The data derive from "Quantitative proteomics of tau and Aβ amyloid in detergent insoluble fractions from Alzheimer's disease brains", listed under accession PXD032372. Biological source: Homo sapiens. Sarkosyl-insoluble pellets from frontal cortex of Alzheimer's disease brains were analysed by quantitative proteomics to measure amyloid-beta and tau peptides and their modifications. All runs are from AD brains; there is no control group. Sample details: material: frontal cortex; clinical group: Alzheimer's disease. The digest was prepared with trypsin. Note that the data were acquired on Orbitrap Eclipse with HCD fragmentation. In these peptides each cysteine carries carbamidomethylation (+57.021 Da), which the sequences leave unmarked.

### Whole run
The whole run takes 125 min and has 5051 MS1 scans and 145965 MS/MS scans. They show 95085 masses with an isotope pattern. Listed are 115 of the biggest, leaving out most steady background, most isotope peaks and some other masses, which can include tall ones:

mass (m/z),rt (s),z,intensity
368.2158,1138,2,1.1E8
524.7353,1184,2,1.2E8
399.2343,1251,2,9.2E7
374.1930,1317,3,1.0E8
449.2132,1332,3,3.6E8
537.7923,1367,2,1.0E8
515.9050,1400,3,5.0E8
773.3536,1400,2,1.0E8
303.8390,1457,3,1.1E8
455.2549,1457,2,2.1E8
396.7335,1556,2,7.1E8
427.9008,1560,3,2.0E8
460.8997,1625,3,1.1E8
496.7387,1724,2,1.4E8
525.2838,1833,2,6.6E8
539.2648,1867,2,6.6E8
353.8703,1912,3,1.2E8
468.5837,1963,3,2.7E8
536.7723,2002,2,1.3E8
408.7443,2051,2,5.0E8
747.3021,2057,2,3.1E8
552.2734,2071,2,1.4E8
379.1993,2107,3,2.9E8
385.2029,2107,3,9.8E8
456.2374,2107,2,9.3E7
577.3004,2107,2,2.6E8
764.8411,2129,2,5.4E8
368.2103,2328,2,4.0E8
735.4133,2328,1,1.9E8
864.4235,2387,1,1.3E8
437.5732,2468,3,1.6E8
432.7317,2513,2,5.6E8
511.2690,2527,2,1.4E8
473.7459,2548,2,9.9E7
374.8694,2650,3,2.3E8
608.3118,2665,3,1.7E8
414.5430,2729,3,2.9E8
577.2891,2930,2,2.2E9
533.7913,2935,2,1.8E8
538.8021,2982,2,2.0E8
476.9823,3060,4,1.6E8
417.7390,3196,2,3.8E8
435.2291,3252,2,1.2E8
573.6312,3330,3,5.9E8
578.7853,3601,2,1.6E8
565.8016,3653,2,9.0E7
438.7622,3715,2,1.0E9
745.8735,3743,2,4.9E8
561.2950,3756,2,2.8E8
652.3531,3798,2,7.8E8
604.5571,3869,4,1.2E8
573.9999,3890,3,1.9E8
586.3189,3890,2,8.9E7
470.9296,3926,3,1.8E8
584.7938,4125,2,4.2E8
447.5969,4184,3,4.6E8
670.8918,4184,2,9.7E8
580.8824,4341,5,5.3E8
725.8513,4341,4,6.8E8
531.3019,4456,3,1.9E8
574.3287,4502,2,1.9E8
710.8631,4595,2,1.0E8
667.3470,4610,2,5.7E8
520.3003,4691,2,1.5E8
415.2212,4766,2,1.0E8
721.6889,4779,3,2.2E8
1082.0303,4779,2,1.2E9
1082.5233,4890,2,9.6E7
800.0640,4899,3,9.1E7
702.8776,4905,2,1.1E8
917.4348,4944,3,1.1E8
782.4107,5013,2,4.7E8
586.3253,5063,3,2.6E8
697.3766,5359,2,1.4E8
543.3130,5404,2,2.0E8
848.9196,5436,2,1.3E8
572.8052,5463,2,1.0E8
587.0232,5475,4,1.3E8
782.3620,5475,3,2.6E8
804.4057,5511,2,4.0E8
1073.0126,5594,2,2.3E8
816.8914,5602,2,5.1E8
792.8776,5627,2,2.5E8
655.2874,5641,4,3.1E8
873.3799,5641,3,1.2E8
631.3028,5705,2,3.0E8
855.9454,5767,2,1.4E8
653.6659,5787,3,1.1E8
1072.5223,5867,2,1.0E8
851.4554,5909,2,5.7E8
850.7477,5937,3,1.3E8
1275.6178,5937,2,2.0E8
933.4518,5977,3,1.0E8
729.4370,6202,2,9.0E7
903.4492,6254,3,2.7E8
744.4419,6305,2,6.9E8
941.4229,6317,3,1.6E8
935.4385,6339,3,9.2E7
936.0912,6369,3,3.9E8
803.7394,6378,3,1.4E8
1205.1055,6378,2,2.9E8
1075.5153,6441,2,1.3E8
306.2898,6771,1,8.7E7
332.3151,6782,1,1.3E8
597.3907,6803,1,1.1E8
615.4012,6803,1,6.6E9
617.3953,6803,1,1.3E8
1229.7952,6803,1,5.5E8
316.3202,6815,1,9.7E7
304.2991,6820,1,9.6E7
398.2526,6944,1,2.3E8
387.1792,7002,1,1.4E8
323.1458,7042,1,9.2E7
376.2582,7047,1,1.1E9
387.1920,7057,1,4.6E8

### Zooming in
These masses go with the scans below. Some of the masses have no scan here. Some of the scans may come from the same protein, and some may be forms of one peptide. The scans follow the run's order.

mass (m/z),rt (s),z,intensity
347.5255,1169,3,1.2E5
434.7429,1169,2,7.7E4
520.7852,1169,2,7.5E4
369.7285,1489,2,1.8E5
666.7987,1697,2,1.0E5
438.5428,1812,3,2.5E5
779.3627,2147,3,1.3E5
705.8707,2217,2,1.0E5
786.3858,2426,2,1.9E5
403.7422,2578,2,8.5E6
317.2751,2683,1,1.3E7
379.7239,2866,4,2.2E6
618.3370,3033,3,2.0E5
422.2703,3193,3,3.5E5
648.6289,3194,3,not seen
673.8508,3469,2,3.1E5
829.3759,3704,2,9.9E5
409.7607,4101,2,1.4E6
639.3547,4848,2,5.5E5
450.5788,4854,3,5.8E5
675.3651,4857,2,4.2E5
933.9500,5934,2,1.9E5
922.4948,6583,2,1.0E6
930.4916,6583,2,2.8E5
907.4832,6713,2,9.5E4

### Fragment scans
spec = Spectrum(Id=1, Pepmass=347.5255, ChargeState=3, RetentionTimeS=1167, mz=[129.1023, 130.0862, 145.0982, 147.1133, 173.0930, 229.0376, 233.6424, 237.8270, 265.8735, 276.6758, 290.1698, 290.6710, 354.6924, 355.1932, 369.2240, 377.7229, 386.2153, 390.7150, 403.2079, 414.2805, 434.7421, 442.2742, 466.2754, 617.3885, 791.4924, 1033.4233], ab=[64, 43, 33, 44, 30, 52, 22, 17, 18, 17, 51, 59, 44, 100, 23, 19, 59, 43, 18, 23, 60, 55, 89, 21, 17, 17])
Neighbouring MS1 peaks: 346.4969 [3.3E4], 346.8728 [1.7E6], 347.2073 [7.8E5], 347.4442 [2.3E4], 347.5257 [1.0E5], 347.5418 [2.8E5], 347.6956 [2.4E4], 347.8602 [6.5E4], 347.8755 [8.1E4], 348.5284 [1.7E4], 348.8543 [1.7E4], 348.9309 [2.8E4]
Candidates, best first:
1. ATPPAHPPPR, probability 0.90
Source protein: Alpha-tubulin N-acetyltransferase 1 (ATAT1, Q5SQI0)
Peak identities:
369.2240 → y3
466.2754 → y4
233.6424 → y4 2+
386.2153 → y7 2+
434.7421 → y8 2+
173.0930 → b2
145.0982 → a2
403.2079 → internal-PPAH

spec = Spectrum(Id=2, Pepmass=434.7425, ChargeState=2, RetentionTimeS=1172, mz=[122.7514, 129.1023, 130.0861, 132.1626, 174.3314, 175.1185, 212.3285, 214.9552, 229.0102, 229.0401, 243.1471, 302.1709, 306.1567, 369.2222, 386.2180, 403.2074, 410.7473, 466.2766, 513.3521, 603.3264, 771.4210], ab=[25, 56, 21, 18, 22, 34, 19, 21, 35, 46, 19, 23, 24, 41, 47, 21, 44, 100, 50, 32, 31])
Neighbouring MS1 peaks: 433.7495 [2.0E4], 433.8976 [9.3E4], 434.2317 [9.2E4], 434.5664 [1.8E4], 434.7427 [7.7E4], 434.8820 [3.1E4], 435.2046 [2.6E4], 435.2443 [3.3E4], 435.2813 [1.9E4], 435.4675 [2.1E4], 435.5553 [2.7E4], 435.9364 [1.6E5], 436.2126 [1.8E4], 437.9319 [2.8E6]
Relative to scan 1, the neutral mass is about 172.08 Da lighter. The two peak together, so the shorter may have broken off the longer in the ion source. Shared peaks include scan 1's y3, y4 and y7 2+.
Candidates, best first:
1. PPAHPPPR, probability 0.99
Source protein: Alpha-tubulin N-acetyltransferase 1 (ATAT1, Q5SQI0)
Peak identities:
175.1185 → y1
369.2222 → y3
466.2766 → y4
603.3264 → y5
302.1709 → y5 2+
771.4210 → y7
386.2180 → y7 2+
403.2074 → b4
306.1567 → internal-PAH

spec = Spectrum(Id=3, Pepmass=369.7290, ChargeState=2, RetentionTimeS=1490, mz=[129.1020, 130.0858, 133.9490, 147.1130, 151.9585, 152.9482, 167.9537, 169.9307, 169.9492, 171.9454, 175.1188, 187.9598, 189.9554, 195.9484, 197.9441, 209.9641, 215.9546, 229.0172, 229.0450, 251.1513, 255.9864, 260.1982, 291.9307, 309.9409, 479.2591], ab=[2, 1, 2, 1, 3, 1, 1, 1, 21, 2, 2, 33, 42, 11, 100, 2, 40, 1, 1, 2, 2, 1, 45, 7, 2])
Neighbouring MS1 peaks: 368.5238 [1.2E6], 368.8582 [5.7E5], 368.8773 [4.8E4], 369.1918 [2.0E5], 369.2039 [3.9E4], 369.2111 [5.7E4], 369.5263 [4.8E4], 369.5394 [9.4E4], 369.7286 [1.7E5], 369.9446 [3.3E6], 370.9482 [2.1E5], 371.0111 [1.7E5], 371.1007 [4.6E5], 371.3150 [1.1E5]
Candidates, best first: none found

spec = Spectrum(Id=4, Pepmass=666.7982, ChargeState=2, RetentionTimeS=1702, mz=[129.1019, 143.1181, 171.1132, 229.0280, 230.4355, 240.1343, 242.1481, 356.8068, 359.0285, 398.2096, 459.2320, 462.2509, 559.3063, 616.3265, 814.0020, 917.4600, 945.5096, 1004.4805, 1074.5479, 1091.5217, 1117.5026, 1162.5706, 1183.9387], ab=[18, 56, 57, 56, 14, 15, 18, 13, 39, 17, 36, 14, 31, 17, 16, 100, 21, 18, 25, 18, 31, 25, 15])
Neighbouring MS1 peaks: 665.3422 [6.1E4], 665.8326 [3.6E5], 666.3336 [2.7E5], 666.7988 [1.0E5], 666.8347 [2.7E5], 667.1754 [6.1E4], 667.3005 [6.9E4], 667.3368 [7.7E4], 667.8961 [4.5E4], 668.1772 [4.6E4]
Candidates, best first:
1. SQGGEEEGPLSDK, probability 0.90
Source protein: Repressor of RNA polymerase III transcription MAF1 homolog (MAF1, Q9H063)
Peak identities:
462.2509 → y4
559.3063 → y5
616.3265 → y6
1117.5026 → y11
129.1019 → y1-H2O

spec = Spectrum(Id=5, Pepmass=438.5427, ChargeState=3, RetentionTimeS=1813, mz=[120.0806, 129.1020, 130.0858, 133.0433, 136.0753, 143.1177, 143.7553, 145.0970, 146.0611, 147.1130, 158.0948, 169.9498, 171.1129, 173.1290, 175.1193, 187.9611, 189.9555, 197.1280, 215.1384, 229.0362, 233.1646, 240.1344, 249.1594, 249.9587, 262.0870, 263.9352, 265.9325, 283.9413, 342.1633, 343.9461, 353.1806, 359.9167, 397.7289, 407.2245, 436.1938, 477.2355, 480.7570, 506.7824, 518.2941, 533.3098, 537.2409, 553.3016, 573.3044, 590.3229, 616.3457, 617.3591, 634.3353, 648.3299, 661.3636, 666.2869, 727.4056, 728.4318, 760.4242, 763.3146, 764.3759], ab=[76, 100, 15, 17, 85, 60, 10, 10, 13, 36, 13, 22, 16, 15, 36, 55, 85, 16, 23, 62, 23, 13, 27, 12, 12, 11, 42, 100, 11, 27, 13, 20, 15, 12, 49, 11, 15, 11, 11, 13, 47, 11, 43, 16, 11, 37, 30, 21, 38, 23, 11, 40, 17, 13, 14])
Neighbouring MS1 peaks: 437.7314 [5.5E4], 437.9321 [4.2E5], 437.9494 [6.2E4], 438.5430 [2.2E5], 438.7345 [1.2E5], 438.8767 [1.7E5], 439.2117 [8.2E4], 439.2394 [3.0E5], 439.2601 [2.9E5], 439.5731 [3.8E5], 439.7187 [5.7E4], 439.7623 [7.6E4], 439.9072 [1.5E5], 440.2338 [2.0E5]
Candidates, best first:
1. KIGSFDETCTR, probability 0.99
Source protein: 3-phosphoinositide-dependent protein kinase 1 (PDPK1, O15530) (or a close relative)
Peak identities:
175.1193 → y1
436.1938 → y3
537.2409 → y4
666.2869 → y5
533.3098 → b5
648.3299 → b6
158.0948 → y1-NH3
763.3146 → y6-H2O
120.0806 → imm F
133.0433 → imm C(cam)

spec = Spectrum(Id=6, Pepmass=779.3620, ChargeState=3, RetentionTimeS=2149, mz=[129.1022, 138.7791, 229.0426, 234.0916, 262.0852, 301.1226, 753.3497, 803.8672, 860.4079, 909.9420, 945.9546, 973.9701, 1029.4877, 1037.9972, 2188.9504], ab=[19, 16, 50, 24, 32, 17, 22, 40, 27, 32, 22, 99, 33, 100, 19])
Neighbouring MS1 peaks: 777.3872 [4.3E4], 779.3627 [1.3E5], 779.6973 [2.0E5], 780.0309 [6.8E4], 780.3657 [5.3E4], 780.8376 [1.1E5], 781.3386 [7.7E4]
Candidates, best first:
1. TCQGAVITGQQCEGTGEEVRR, probability 0.90
Source protein: Adhesion G protein-coupled receptor B3 (ADGRB3, O60242)
Peak identities:
753.3497 → y13 2+
803.8672 → y14 2+
860.4079 → y15 2+
909.9420 → y16 2+
973.9701 → y18 2+
1037.9972 → y19 2+
262.0852 → b2
1029.4877 → y19-NH3 2+
234.0916 → a2

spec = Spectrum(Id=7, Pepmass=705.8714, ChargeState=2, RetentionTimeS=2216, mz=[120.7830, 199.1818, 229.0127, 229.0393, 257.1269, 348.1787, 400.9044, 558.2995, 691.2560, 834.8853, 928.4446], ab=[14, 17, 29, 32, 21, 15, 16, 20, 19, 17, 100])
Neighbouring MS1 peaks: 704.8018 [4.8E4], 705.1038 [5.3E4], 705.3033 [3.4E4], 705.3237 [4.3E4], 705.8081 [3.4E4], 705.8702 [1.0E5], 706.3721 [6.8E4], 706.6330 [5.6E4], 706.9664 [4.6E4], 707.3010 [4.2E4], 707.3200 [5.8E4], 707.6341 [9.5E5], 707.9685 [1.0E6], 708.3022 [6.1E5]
Candidates, best first:
1. LLQQPGTDTPQGR, probability 0.60
2. something unlisted, probability 0.40
Source protein: Sterile alpha motif domain-containing protein 10 (SAMD10, Q9BYL1), if the peptide is right
Peak identities:
558.2995 → y5
928.4446 → y9
199.1818 → a2
257.1269 → internal-QQ

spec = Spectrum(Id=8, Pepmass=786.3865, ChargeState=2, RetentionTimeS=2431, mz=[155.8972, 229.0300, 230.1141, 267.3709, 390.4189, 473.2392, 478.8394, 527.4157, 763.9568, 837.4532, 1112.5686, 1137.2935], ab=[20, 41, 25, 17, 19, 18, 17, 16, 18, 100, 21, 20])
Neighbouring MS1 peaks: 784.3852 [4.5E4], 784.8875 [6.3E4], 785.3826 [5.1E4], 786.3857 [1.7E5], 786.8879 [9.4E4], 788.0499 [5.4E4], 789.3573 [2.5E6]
Candidates, best first:
1. TQTESSTPPGIPGGSR, probability 0.90
Source protein: 3-phosphoinositide-dependent protein kinase 1 (PDPK1, O15530) (or a close relative)
Peak identities:
473.2392 → y5
837.4532 → y9
1112.5686 → y12
230.1141 → b2

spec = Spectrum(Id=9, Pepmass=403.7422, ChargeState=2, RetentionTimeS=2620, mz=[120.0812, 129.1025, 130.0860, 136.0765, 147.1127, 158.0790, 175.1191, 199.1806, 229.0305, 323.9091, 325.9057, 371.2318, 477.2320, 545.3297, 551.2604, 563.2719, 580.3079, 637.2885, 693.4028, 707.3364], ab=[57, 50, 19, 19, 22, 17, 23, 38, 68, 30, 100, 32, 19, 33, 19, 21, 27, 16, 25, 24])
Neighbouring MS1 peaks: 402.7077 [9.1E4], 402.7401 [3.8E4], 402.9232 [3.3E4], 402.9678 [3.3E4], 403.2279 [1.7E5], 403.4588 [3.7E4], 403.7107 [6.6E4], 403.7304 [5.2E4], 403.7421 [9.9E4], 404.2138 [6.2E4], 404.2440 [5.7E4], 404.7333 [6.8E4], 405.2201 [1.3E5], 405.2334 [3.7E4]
Candidates, best first: unassigned

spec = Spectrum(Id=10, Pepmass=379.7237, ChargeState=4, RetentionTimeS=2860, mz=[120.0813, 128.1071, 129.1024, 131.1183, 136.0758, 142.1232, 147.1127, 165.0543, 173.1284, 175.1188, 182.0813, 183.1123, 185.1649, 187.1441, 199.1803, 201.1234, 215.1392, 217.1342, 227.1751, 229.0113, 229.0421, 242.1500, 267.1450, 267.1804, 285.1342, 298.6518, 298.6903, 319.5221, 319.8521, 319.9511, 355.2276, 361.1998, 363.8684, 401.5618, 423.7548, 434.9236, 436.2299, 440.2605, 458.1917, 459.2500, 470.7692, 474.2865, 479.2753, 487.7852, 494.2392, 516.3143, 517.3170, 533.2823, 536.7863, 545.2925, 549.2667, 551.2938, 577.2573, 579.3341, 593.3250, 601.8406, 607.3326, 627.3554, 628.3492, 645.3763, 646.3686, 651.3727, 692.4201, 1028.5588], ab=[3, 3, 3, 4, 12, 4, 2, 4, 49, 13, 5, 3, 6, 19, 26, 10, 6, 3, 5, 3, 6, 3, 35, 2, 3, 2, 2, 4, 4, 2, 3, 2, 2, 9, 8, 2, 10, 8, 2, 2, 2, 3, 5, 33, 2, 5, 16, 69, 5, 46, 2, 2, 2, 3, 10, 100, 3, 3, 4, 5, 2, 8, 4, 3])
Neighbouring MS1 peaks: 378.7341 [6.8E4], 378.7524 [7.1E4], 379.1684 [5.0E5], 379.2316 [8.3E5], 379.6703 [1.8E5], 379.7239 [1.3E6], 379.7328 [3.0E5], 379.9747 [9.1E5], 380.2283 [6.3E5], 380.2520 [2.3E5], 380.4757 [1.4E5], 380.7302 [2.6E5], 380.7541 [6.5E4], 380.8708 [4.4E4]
Candidates, best first:
1. ITVLDQHLRPPAR, probability 0.99
Source protein: Alpha-tubulin N-acetyltransferase 1 (ATAT1, Q5SQI0)
Peak identities:
175.1188 → y1
440.2605 → y4
355.2276 → y6 2+
423.7548 → y7 2+
487.7852 → y8 2+
545.2925 → y9 2+
363.8684 → y9 3+
601.8406 → y10 2+
401.5618 → y10 3+
651.3727 → y11 2+
215.1392 → b2
579.3341 → y5-NH3
692.4201 → y6-NH3
479.2753 → y8-NH3 2+
536.7863 → y9-NH3 2+
593.3250 → y10-NH3 2+
627.3554 → b11-NH3 2+
187.1441 → a2
173.1284 → internal-TV-CO
183.1123 → internal-TV-H2O
201.1234 → internal-TV

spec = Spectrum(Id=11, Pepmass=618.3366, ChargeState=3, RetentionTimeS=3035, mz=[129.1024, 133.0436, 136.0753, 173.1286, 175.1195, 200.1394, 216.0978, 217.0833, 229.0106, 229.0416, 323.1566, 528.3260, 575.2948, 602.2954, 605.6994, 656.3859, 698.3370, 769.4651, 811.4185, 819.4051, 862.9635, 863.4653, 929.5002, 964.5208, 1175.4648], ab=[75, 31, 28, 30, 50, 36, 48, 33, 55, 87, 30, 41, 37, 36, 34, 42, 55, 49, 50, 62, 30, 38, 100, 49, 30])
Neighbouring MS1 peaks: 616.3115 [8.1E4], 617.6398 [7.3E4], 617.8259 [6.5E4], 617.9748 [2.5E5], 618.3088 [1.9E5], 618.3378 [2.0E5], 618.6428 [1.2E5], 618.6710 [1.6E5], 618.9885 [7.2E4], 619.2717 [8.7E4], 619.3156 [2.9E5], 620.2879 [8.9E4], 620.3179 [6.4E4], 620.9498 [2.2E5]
Candidates, best first:
1. KPEDEVLICIQQRPK, probability 0.99
Source protein: Calpain-5 (CAPN5, O15484)
Peak identities:
528.3260 → y4
656.3859 → y5
769.4651 → y6
929.5002 → y7
862.9635 → y14 2+
698.3370 → b6
811.4185 → b7
129.1024 → y1-H2O
133.0436 → imm C(cam)
863.4653 → y14 2+ isotope

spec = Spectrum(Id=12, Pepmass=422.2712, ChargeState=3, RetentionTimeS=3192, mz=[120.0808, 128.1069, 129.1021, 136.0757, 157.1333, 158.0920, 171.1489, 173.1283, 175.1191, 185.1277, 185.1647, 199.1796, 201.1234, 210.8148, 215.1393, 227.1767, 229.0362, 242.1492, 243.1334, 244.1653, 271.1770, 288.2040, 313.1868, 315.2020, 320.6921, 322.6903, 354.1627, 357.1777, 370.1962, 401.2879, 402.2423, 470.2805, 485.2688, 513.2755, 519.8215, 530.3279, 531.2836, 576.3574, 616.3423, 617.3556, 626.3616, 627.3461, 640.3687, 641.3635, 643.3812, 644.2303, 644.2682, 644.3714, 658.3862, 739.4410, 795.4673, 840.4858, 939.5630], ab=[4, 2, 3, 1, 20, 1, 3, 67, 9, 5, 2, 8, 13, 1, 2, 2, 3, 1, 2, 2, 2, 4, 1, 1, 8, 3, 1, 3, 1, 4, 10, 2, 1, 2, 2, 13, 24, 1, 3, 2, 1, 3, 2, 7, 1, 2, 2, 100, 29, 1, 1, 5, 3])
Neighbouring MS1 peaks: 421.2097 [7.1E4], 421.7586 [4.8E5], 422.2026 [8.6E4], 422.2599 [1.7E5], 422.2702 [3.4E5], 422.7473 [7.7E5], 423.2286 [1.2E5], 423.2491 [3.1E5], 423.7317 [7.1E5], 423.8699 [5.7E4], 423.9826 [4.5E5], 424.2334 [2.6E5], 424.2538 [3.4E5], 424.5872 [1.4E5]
Candidates, best first:
1. IIVVTIRPEPK, probability 0.90
Source protein: Adhesion G protein-coupled receptor B3 (ADGRB3, O60242)
Peak identities:
244.1653 → y2
626.3616 → y5
739.4410 → y6
840.4858 → y7
939.5630 → y8
470.2805 → y8 2+
519.8215 → y9 2+
576.3574 → y10 2+
227.1767 → b2
129.1021 → y1-H2O
199.1796 → a2
Probably mixed in: ALQELLR [z=2] - y1 175.1191, b2 185.1277, y2 288.2040, b3 313.1868, y3 401.2879, y4 530.3279, y5 658.3862

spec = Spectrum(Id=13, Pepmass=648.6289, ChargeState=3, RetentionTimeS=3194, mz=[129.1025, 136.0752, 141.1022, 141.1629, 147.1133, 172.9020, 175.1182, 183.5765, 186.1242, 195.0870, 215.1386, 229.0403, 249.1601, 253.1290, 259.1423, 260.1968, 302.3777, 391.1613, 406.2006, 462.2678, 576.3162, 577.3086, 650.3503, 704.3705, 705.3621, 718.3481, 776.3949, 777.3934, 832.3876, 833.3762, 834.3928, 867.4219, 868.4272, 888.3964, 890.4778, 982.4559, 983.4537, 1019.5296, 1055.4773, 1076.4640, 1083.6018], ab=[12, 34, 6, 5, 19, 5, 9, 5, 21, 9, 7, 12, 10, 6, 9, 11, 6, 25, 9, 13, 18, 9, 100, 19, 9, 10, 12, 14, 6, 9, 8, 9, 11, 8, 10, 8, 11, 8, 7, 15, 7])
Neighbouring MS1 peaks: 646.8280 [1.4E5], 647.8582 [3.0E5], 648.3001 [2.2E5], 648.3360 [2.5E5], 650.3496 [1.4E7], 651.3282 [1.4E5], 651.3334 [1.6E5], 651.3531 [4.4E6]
Candidates, best first:
1. ERFGIDDQDYQ(+0.98)NSVTR, probability 0.40
2. ERFGIDDQDYQNSVTR at M+1, probability 0.25
3. ERFGIDDQDYQN(+0.98)SVTR, probability 0.20
4. ERFGIDDQ(+0.98)DYQNSVTR, probability 0.10
Source protein: Phosphatidylinositol 5-phosphate 4-kinase type-2 beta (PIP4K2B, P78356)
Peak identities for the first candidate:
175.1182 → y1
462.2678 → y4
576.3162 → y5
705.3621 → y6
868.4272 → y7
983.4537 → y8
718.3481 → b6
833.3762 → b7
1076.4640 → b9
259.1423 → y2-NH3
136.0752 → imm Y

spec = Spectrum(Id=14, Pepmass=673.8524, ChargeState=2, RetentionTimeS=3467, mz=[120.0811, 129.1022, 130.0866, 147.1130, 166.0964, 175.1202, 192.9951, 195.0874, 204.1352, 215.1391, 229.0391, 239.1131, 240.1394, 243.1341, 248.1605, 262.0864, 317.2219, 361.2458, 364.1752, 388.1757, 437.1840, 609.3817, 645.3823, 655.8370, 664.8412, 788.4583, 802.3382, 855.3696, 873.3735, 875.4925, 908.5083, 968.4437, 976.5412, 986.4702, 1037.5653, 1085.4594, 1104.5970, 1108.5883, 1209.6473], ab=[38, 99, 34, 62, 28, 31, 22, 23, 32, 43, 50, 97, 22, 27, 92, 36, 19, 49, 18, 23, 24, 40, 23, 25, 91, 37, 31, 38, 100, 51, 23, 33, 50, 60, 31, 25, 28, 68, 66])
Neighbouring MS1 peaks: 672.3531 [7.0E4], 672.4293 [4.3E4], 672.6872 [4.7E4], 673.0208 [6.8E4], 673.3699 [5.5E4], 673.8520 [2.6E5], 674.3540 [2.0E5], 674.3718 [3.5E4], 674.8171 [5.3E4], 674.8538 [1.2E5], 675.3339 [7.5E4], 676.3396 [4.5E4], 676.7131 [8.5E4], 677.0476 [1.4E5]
Candidates, best first:
1. HTAEEYAALLTK, probability 0.99
Source protein: NmrA-like family domain-containing protein 1 (NMRAL1, Q9HBL8)
Peak identities:
147.1130 → y1
248.1605 → y2
361.2458 → y3
908.5083 → y8
1037.5653 → y9
1108.5883 → y10
1209.6473 → y11
239.1131 → b2
802.3382 → b7
873.3735 → b8
437.1840 → b8 2+
986.4702 → b9
129.1022 → y1-H2O
130.0866 → y1-NH3
855.3696 → b8-H2O
968.4437 → b9-H2O
664.8412 → precursor-H2O 2+
215.1391 → internal-LT

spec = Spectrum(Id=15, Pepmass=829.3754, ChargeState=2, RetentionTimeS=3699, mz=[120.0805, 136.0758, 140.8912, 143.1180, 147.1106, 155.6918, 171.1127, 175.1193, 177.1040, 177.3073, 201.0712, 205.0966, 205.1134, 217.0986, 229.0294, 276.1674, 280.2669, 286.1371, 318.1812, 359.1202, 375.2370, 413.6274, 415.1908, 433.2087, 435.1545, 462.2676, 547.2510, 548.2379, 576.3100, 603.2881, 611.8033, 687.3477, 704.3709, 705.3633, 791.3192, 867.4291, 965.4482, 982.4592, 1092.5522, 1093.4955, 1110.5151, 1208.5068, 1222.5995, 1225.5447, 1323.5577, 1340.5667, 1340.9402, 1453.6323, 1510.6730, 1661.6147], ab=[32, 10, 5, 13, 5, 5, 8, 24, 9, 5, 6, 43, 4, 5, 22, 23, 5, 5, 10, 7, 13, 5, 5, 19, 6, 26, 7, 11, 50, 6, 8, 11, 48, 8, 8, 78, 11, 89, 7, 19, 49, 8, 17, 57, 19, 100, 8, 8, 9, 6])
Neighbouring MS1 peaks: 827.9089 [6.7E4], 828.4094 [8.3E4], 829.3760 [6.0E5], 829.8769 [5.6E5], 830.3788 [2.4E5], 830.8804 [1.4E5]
Candidates, best first:
1. FGIDDQDYQNSVTR, probability 0.99
Source protein: Phosphatidylinositol 5-phosphate 4-kinase type-2 beta (PIP4K2B, P78356)
Peak identities:
175.1193 → y1
276.1674 → y2
375.2370 → y3
462.2676 → y4
576.3100 → y5
704.3709 → y6
867.4291 → y7
982.4592 → y8
1110.5151 → y9
1225.5447 → y10
1340.5667 → y11
1510.6730 → y13
205.0966 → b2
318.1812 → b3
433.2087 → b4
548.2379 → b5
791.3192 → b7
687.3477 → y6-NH3
1093.4955 → y9-NH3
547.2510 → y9-NH3 2+
1208.5068 → y10-NH3
1323.5577 → y11-NH3
415.1908 → b4-H2O
177.1040 → a2
143.1180 → internal-GI-CO
171.1127 → internal-GI
359.1202 → internal-DDQ
120.0805 → imm F
136.0758 → imm Y

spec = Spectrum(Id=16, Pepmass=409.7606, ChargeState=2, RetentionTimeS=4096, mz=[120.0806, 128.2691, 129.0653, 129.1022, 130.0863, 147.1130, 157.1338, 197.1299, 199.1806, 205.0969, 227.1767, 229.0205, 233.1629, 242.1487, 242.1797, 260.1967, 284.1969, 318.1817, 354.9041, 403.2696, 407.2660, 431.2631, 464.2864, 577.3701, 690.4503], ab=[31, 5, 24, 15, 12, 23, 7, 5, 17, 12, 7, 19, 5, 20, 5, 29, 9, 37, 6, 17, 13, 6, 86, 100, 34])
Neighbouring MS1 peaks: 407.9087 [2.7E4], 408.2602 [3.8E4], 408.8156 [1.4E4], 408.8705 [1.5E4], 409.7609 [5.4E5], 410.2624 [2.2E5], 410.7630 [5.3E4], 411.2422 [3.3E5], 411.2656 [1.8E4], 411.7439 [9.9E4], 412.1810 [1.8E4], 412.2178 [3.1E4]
Candidates, best first:
1. GAIIGFIK, probability 0.99
Source protein: Alpha-tubulin N-acetyltransferase 1 (ATAT1, Q5SQI0)
Peak identities:
147.1130 → y1
260.1967 → y2
407.2660 → y3
464.2864 → y4
577.3701 → y5
690.4503 → y6
129.0653 → b2
242.1487 → b3
129.1022 → y1-H2O
130.0863 → y1-NH3
199.1806 → internal-II-CO
205.0969 → internal-GF
227.1767 → internal-II
284.1969 → internal-IIG
318.1817 → internal-IGF
431.2631 → internal-IIGF
120.0806 → imm F

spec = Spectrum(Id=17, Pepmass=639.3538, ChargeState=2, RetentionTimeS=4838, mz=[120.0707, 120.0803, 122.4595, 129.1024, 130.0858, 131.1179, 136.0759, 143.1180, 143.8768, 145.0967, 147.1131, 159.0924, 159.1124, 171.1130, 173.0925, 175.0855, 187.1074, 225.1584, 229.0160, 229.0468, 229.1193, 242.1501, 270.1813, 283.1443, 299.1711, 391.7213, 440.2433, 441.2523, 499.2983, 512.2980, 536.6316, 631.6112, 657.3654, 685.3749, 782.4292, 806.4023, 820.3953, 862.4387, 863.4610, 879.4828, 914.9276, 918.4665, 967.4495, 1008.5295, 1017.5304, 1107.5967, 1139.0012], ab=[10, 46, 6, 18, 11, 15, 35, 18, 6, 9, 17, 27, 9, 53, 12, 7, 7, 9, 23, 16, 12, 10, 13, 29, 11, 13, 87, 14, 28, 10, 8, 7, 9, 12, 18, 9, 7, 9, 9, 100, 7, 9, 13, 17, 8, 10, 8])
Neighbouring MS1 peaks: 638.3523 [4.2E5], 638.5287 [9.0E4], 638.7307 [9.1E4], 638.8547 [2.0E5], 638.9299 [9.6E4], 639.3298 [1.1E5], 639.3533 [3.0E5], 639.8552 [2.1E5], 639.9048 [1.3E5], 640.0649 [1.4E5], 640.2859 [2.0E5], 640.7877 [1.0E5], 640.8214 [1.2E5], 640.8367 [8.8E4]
Candidates, best first:
1. VAVEPPWPLNR, probability 0.99
Source protein: Alpha-tubulin N-acetyltransferase 1 (ATAT1, Q5SQI0)
Peak identities:
499.2983 → y4
685.3749 → y5
782.4292 → y6
391.7213 → y6 2+
879.4828 → y7
440.2433 → y7 2+
1008.5295 → y8
1107.5967 → y9
171.1130 → b2
270.1813 → b3
143.1180 → a2
229.1193 → internal-VE
159.0924 → imm W

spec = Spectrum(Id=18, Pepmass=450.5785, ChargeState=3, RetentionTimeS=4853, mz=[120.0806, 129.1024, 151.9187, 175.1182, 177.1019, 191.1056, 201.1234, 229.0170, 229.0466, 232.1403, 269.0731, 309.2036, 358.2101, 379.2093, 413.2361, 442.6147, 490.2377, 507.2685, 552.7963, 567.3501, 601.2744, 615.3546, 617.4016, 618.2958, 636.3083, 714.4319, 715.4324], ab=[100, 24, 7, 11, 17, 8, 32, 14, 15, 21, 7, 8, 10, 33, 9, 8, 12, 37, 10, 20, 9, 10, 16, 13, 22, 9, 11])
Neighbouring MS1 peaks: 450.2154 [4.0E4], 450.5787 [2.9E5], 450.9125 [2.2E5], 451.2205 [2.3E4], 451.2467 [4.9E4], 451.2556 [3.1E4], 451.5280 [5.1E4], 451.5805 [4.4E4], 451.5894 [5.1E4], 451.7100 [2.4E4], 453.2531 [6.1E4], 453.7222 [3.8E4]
Candidates, best first:
1. DLKPIFEQFGR, probability 0.50
2. DLKPLFEQFGR, probability 0.50
Leucine and isoleucine cannot be told apart here.
Source protein: CUGBP Elav-like family member 5 (CELF5, Q8N6W0) (or a close relative)
Peak identities for the first candidate:
175.1182 → y1
232.1403 → y2
379.2093 → y3
507.2685 → y4
636.3083 → y5
567.3501 → b5
490.2377 → y4-NH3
618.2958 → y5-H2O
552.7963 → y9-NH3 2+
201.1234 → a2
358.2101 → internal-PIF
120.0806 → imm F

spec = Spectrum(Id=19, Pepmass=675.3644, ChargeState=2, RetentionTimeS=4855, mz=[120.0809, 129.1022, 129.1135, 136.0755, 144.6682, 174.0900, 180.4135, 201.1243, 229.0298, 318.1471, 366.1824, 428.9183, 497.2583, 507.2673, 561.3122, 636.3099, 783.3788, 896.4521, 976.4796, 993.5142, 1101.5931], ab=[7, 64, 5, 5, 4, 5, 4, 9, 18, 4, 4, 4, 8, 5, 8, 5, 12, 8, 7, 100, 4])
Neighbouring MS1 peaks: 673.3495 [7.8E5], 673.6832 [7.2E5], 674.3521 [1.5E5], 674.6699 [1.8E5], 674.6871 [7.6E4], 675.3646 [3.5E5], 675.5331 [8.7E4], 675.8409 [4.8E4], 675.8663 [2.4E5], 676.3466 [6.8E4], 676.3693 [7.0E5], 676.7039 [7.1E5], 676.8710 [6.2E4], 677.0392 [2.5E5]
Candidates, best first:
1. DLKPIFEQFGR, probability 0.50
2. DLKPLFEQFGR, probability 0.50
Leucine and isoleucine cannot be told apart here.
Source protein: CUGBP Elav-like family member 5 (CELF5, Q8N6W0) (or a close relative)
Peak identities for the first candidate:
507.2673 → y4
636.3099 → y5
783.3788 → y6
993.5142 → y8
497.2583 → y8 2+
561.3122 → y9 2+
976.4796 → y8-NH3
201.1243 → a2
120.0809 → imm F
129.1135 → imm R

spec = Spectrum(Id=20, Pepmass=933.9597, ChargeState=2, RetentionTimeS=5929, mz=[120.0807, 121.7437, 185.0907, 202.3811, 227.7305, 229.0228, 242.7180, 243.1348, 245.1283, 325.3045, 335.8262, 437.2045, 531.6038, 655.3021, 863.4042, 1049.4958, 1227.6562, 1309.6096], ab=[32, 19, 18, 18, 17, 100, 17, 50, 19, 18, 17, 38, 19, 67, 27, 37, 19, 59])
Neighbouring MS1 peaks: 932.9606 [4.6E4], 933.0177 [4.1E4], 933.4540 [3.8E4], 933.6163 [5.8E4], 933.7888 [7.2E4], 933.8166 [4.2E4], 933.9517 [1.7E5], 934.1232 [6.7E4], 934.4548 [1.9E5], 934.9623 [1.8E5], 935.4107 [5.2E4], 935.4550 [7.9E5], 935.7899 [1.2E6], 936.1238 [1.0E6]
Candidates, best first:
1. DKEGKFLWPGFGENSR, probability 0.60
2. something unlisted, probability 0.40
Source protein: Phosphoenolpyruvate carboxykinase, cytosolic [GTP] (PCK1, P35558), if the peptide is right
Peak identities:
863.4042 → y8
1049.4958 → y9
1309.6096 → y11
245.1283 → y2-NH3
120.0807 → imm F

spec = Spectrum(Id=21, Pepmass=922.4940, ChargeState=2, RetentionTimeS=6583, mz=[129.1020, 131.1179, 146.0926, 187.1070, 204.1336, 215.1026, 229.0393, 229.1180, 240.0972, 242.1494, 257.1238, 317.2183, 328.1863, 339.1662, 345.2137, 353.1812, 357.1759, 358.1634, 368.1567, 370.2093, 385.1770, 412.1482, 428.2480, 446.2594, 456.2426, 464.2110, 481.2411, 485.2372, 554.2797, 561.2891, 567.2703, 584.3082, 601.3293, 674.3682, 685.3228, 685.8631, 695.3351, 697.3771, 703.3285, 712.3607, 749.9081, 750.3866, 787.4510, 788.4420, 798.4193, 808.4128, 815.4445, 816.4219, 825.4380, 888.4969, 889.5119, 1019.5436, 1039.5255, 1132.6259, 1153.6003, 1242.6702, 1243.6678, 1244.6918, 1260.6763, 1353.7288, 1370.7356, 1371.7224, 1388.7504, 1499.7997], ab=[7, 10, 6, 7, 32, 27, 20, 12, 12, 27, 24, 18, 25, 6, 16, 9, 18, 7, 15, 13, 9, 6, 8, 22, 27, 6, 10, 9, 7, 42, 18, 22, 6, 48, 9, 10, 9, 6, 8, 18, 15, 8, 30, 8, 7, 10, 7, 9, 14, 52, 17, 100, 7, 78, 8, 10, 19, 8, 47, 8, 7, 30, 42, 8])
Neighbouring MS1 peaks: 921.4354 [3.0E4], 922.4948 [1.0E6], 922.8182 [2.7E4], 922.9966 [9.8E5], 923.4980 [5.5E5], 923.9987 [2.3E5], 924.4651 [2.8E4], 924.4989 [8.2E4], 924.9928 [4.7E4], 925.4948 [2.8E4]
Candidates, best first:
1. VDLQQQIMTIIDELGK, probability 0.99
Source protein: Alpha-tubulin N-acetyltransferase 1 (ATAT1, Q5SQI0)
Peak identities:
204.1336 → y2
317.2183 → y3
446.2594 → y4
561.2891 → y5
674.3682 → y6
787.4510 → y7
888.4969 → y8
1019.5436 → y9
1132.6259 → y10
1260.6763 → y11
1388.7504 → y12
815.4445 → y14 2+
215.1026 → b2
328.1863 → b3
456.2426 → b4
584.3082 → b5
712.3607 → b6
825.4380 → b7
129.1020 → y1-H2O
428.2480 → y4-H2O
1242.6702 → y11-H2O
1243.6678 → y11-NH3
1370.7356 → y12-H2O
1371.7224 → y12-NH3
685.8631 → y12-H2O 2+
749.9081 → y13-H2O 2+
750.3866 → y13-NH3 2+
567.2703 → b5-NH3
695.3351 → b6-NH3
808.4128 → b7-NH3
1039.5255 → b9-H2O
1153.6003 → b10-NH3
187.1070 → a2
229.1180 → internal-DL
242.1494 → internal-LQ
257.1238 → internal-QQ
357.1759 → internal-DLQ
370.2093 → internal-LQQ
485.2372 → internal-DLQQ

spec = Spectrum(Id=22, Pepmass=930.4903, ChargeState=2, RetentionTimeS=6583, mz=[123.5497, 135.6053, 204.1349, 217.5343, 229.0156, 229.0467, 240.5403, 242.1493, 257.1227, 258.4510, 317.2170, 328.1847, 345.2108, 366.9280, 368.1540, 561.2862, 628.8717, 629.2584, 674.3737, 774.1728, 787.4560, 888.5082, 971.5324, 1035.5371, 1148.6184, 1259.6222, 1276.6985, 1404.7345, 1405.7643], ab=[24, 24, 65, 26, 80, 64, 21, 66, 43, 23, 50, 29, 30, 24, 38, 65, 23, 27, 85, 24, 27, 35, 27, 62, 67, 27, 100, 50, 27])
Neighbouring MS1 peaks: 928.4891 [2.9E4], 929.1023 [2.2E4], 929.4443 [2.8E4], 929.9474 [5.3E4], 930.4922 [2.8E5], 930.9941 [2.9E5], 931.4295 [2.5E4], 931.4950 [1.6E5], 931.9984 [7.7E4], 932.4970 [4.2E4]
Relative to scan 21, the neutral mass is about 15.99 Da heavier. Recurring here: that scan's b3, y2, y3, y5, y6, y7 and y8. Shifted by that mass: that scan's y9 to 1035.5371, y10 to 1148.6184, y12 to 1404.7345.
Candidates, best first:
1. VDLQQQIM(+15.99)TIIDELGK, probability 0.99
Source protein: Alpha-tubulin N-acetyltransferase 1 (ATAT1, Q5SQI0)
Peak identities:
204.1349 → y2
317.2170 → y3
561.2862 → y5
674.3737 → y6
787.4560 → y7
888.5082 → y8
1035.5371 → y9
1148.6184 → y10
1276.6985 → y11
1404.7345 → y12
328.1847 → b3
971.5324 → y9-CH4SO
242.1493 → internal-LQ
257.1227 → internal-QQ

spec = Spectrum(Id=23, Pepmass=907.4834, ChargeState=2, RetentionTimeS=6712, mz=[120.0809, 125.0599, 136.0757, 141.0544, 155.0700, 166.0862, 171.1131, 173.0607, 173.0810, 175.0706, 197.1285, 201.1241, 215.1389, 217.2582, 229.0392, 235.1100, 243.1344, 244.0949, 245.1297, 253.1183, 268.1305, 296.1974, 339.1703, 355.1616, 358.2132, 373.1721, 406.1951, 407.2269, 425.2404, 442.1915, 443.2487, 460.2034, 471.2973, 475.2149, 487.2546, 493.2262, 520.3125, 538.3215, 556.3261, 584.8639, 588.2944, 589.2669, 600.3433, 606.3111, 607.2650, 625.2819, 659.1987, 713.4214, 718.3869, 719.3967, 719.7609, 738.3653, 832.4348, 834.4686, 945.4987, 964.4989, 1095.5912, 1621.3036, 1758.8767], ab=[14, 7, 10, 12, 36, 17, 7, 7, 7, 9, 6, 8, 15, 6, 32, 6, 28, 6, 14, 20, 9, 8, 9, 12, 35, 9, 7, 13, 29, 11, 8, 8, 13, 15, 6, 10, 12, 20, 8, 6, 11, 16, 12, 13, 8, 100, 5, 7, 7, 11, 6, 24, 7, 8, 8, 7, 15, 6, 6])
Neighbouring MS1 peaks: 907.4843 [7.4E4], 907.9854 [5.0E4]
Candidates, best first:
1. ELISLYPFLLPTSSSF, probability 0.99
Source protein: Transforming growth factor-beta receptor-associated protein 1 (TGFBRAP1, Q8WUH2)
Peak identities:
166.0862 → y1
253.1183 → y2
625.2819 → y6
738.3653 → y7
243.1344 → b2
443.2487 → b4
719.3967 → b6
235.1100 → y2-H2O
425.2404 → b4-H2O
538.3215 → b5-H2O
945.4987 → b8-H2O
215.1389 → a2
175.0706 → internal-SS
201.1241 → internal-IS
245.1297 → internal-PF
358.2132 → internal-PFL
373.1721 → internal-PTSS
460.2034 → internal-PTSSS
471.2973 → internal-PFLL
120.0809 → imm F
136.0757 → imm Y

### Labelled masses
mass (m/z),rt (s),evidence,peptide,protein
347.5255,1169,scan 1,ATPPAHPPPR,ATAT1
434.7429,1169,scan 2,PPAHPPPR,ATAT1
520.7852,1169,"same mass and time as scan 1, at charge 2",ATPPAHPPPR,ATAT1
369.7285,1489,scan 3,unlabelled,-
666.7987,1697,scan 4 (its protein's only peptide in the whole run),SQGGEEEGPLSDK,MAF1 (rests on one peptide)
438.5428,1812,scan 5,KIGSFDETCTR,PDPK1 (or a close relative)
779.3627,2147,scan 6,TCQGAVITGQQCEGTGEEVRR,ADGRB3
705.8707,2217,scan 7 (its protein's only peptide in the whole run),LLQQPGTDTPQGR (uncertain),"SAMD10, if the peptide is right (rests on one peptide)"
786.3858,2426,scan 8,TQTESSTPPGIPGGSR,PDPK1 (or a close relative)
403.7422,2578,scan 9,unlabelled,-
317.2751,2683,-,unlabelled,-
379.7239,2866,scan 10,ITVLDQHLRPPAR,ATAT1
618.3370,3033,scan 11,KPEDEVLICIQQRPK,CAPN5
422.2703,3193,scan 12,IIVVTIRPEPK,ADGRB3
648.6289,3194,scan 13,ERFGIDDQDYQ(+0.98)NSVTR (modification uncertain),PIP4K2B
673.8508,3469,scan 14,HTAEEYAALLTK,NMRAL1
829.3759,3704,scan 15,FGIDDQDYQNSVTR,PIP4K2B
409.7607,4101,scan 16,GAIIGFIK,ATAT1
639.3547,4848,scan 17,VAVEPPWPLNR,ATAT1
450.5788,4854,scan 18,DLKPIFEQFGR (I or L uncertain),CELF5 (or a close relative)
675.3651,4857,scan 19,DLKPIFEQFGR (I or L uncertain),CELF5 (or a close relative)
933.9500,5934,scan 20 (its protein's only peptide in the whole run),DKEGKFLWPGFGENSR (uncertain),"PCK1, if the peptide is right (rests on one peptide)"
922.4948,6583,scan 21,VDLQQQIMTIIDELGK,ATAT1
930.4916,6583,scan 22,VDLQQQIM(+15.99)TIIDELGK,ATAT1
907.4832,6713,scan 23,ELISLYPFLLPTSSSF,TGFBRAP1

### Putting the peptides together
- Scans 1, 2, 10, 16, 17, 21 and 22: 6 peptides of Alpha-tubulin N-acetyltransferase 1 (ATAT1, Q5SQI0). These scans cover residues 15-27, 37-52, 91-98, 245-255 and 260-269 of its 421 residues.
- Scans 5 and 8: 2 peptides of 3-phosphoinositide-dependent protein kinase 1 (PDPK1, O15530). These scans cover residues 31-46 and 173-183 of its 556 residues. Each could also come from a close relative.
- Scans 6 and 12: 2 peptides of Adhesion G protein-coupled receptor B3 (ADGRB3, O60242). These scans cover residues 481-501 and 787-797 of its 1522 residues.
- Scans 13 and 15: 2 peptides of Phosphatidylinositol 5-phosphate 4-kinase type-2 beta (PIP4K2B, P78356). These scans cover residues 108-123 of its 416 residues.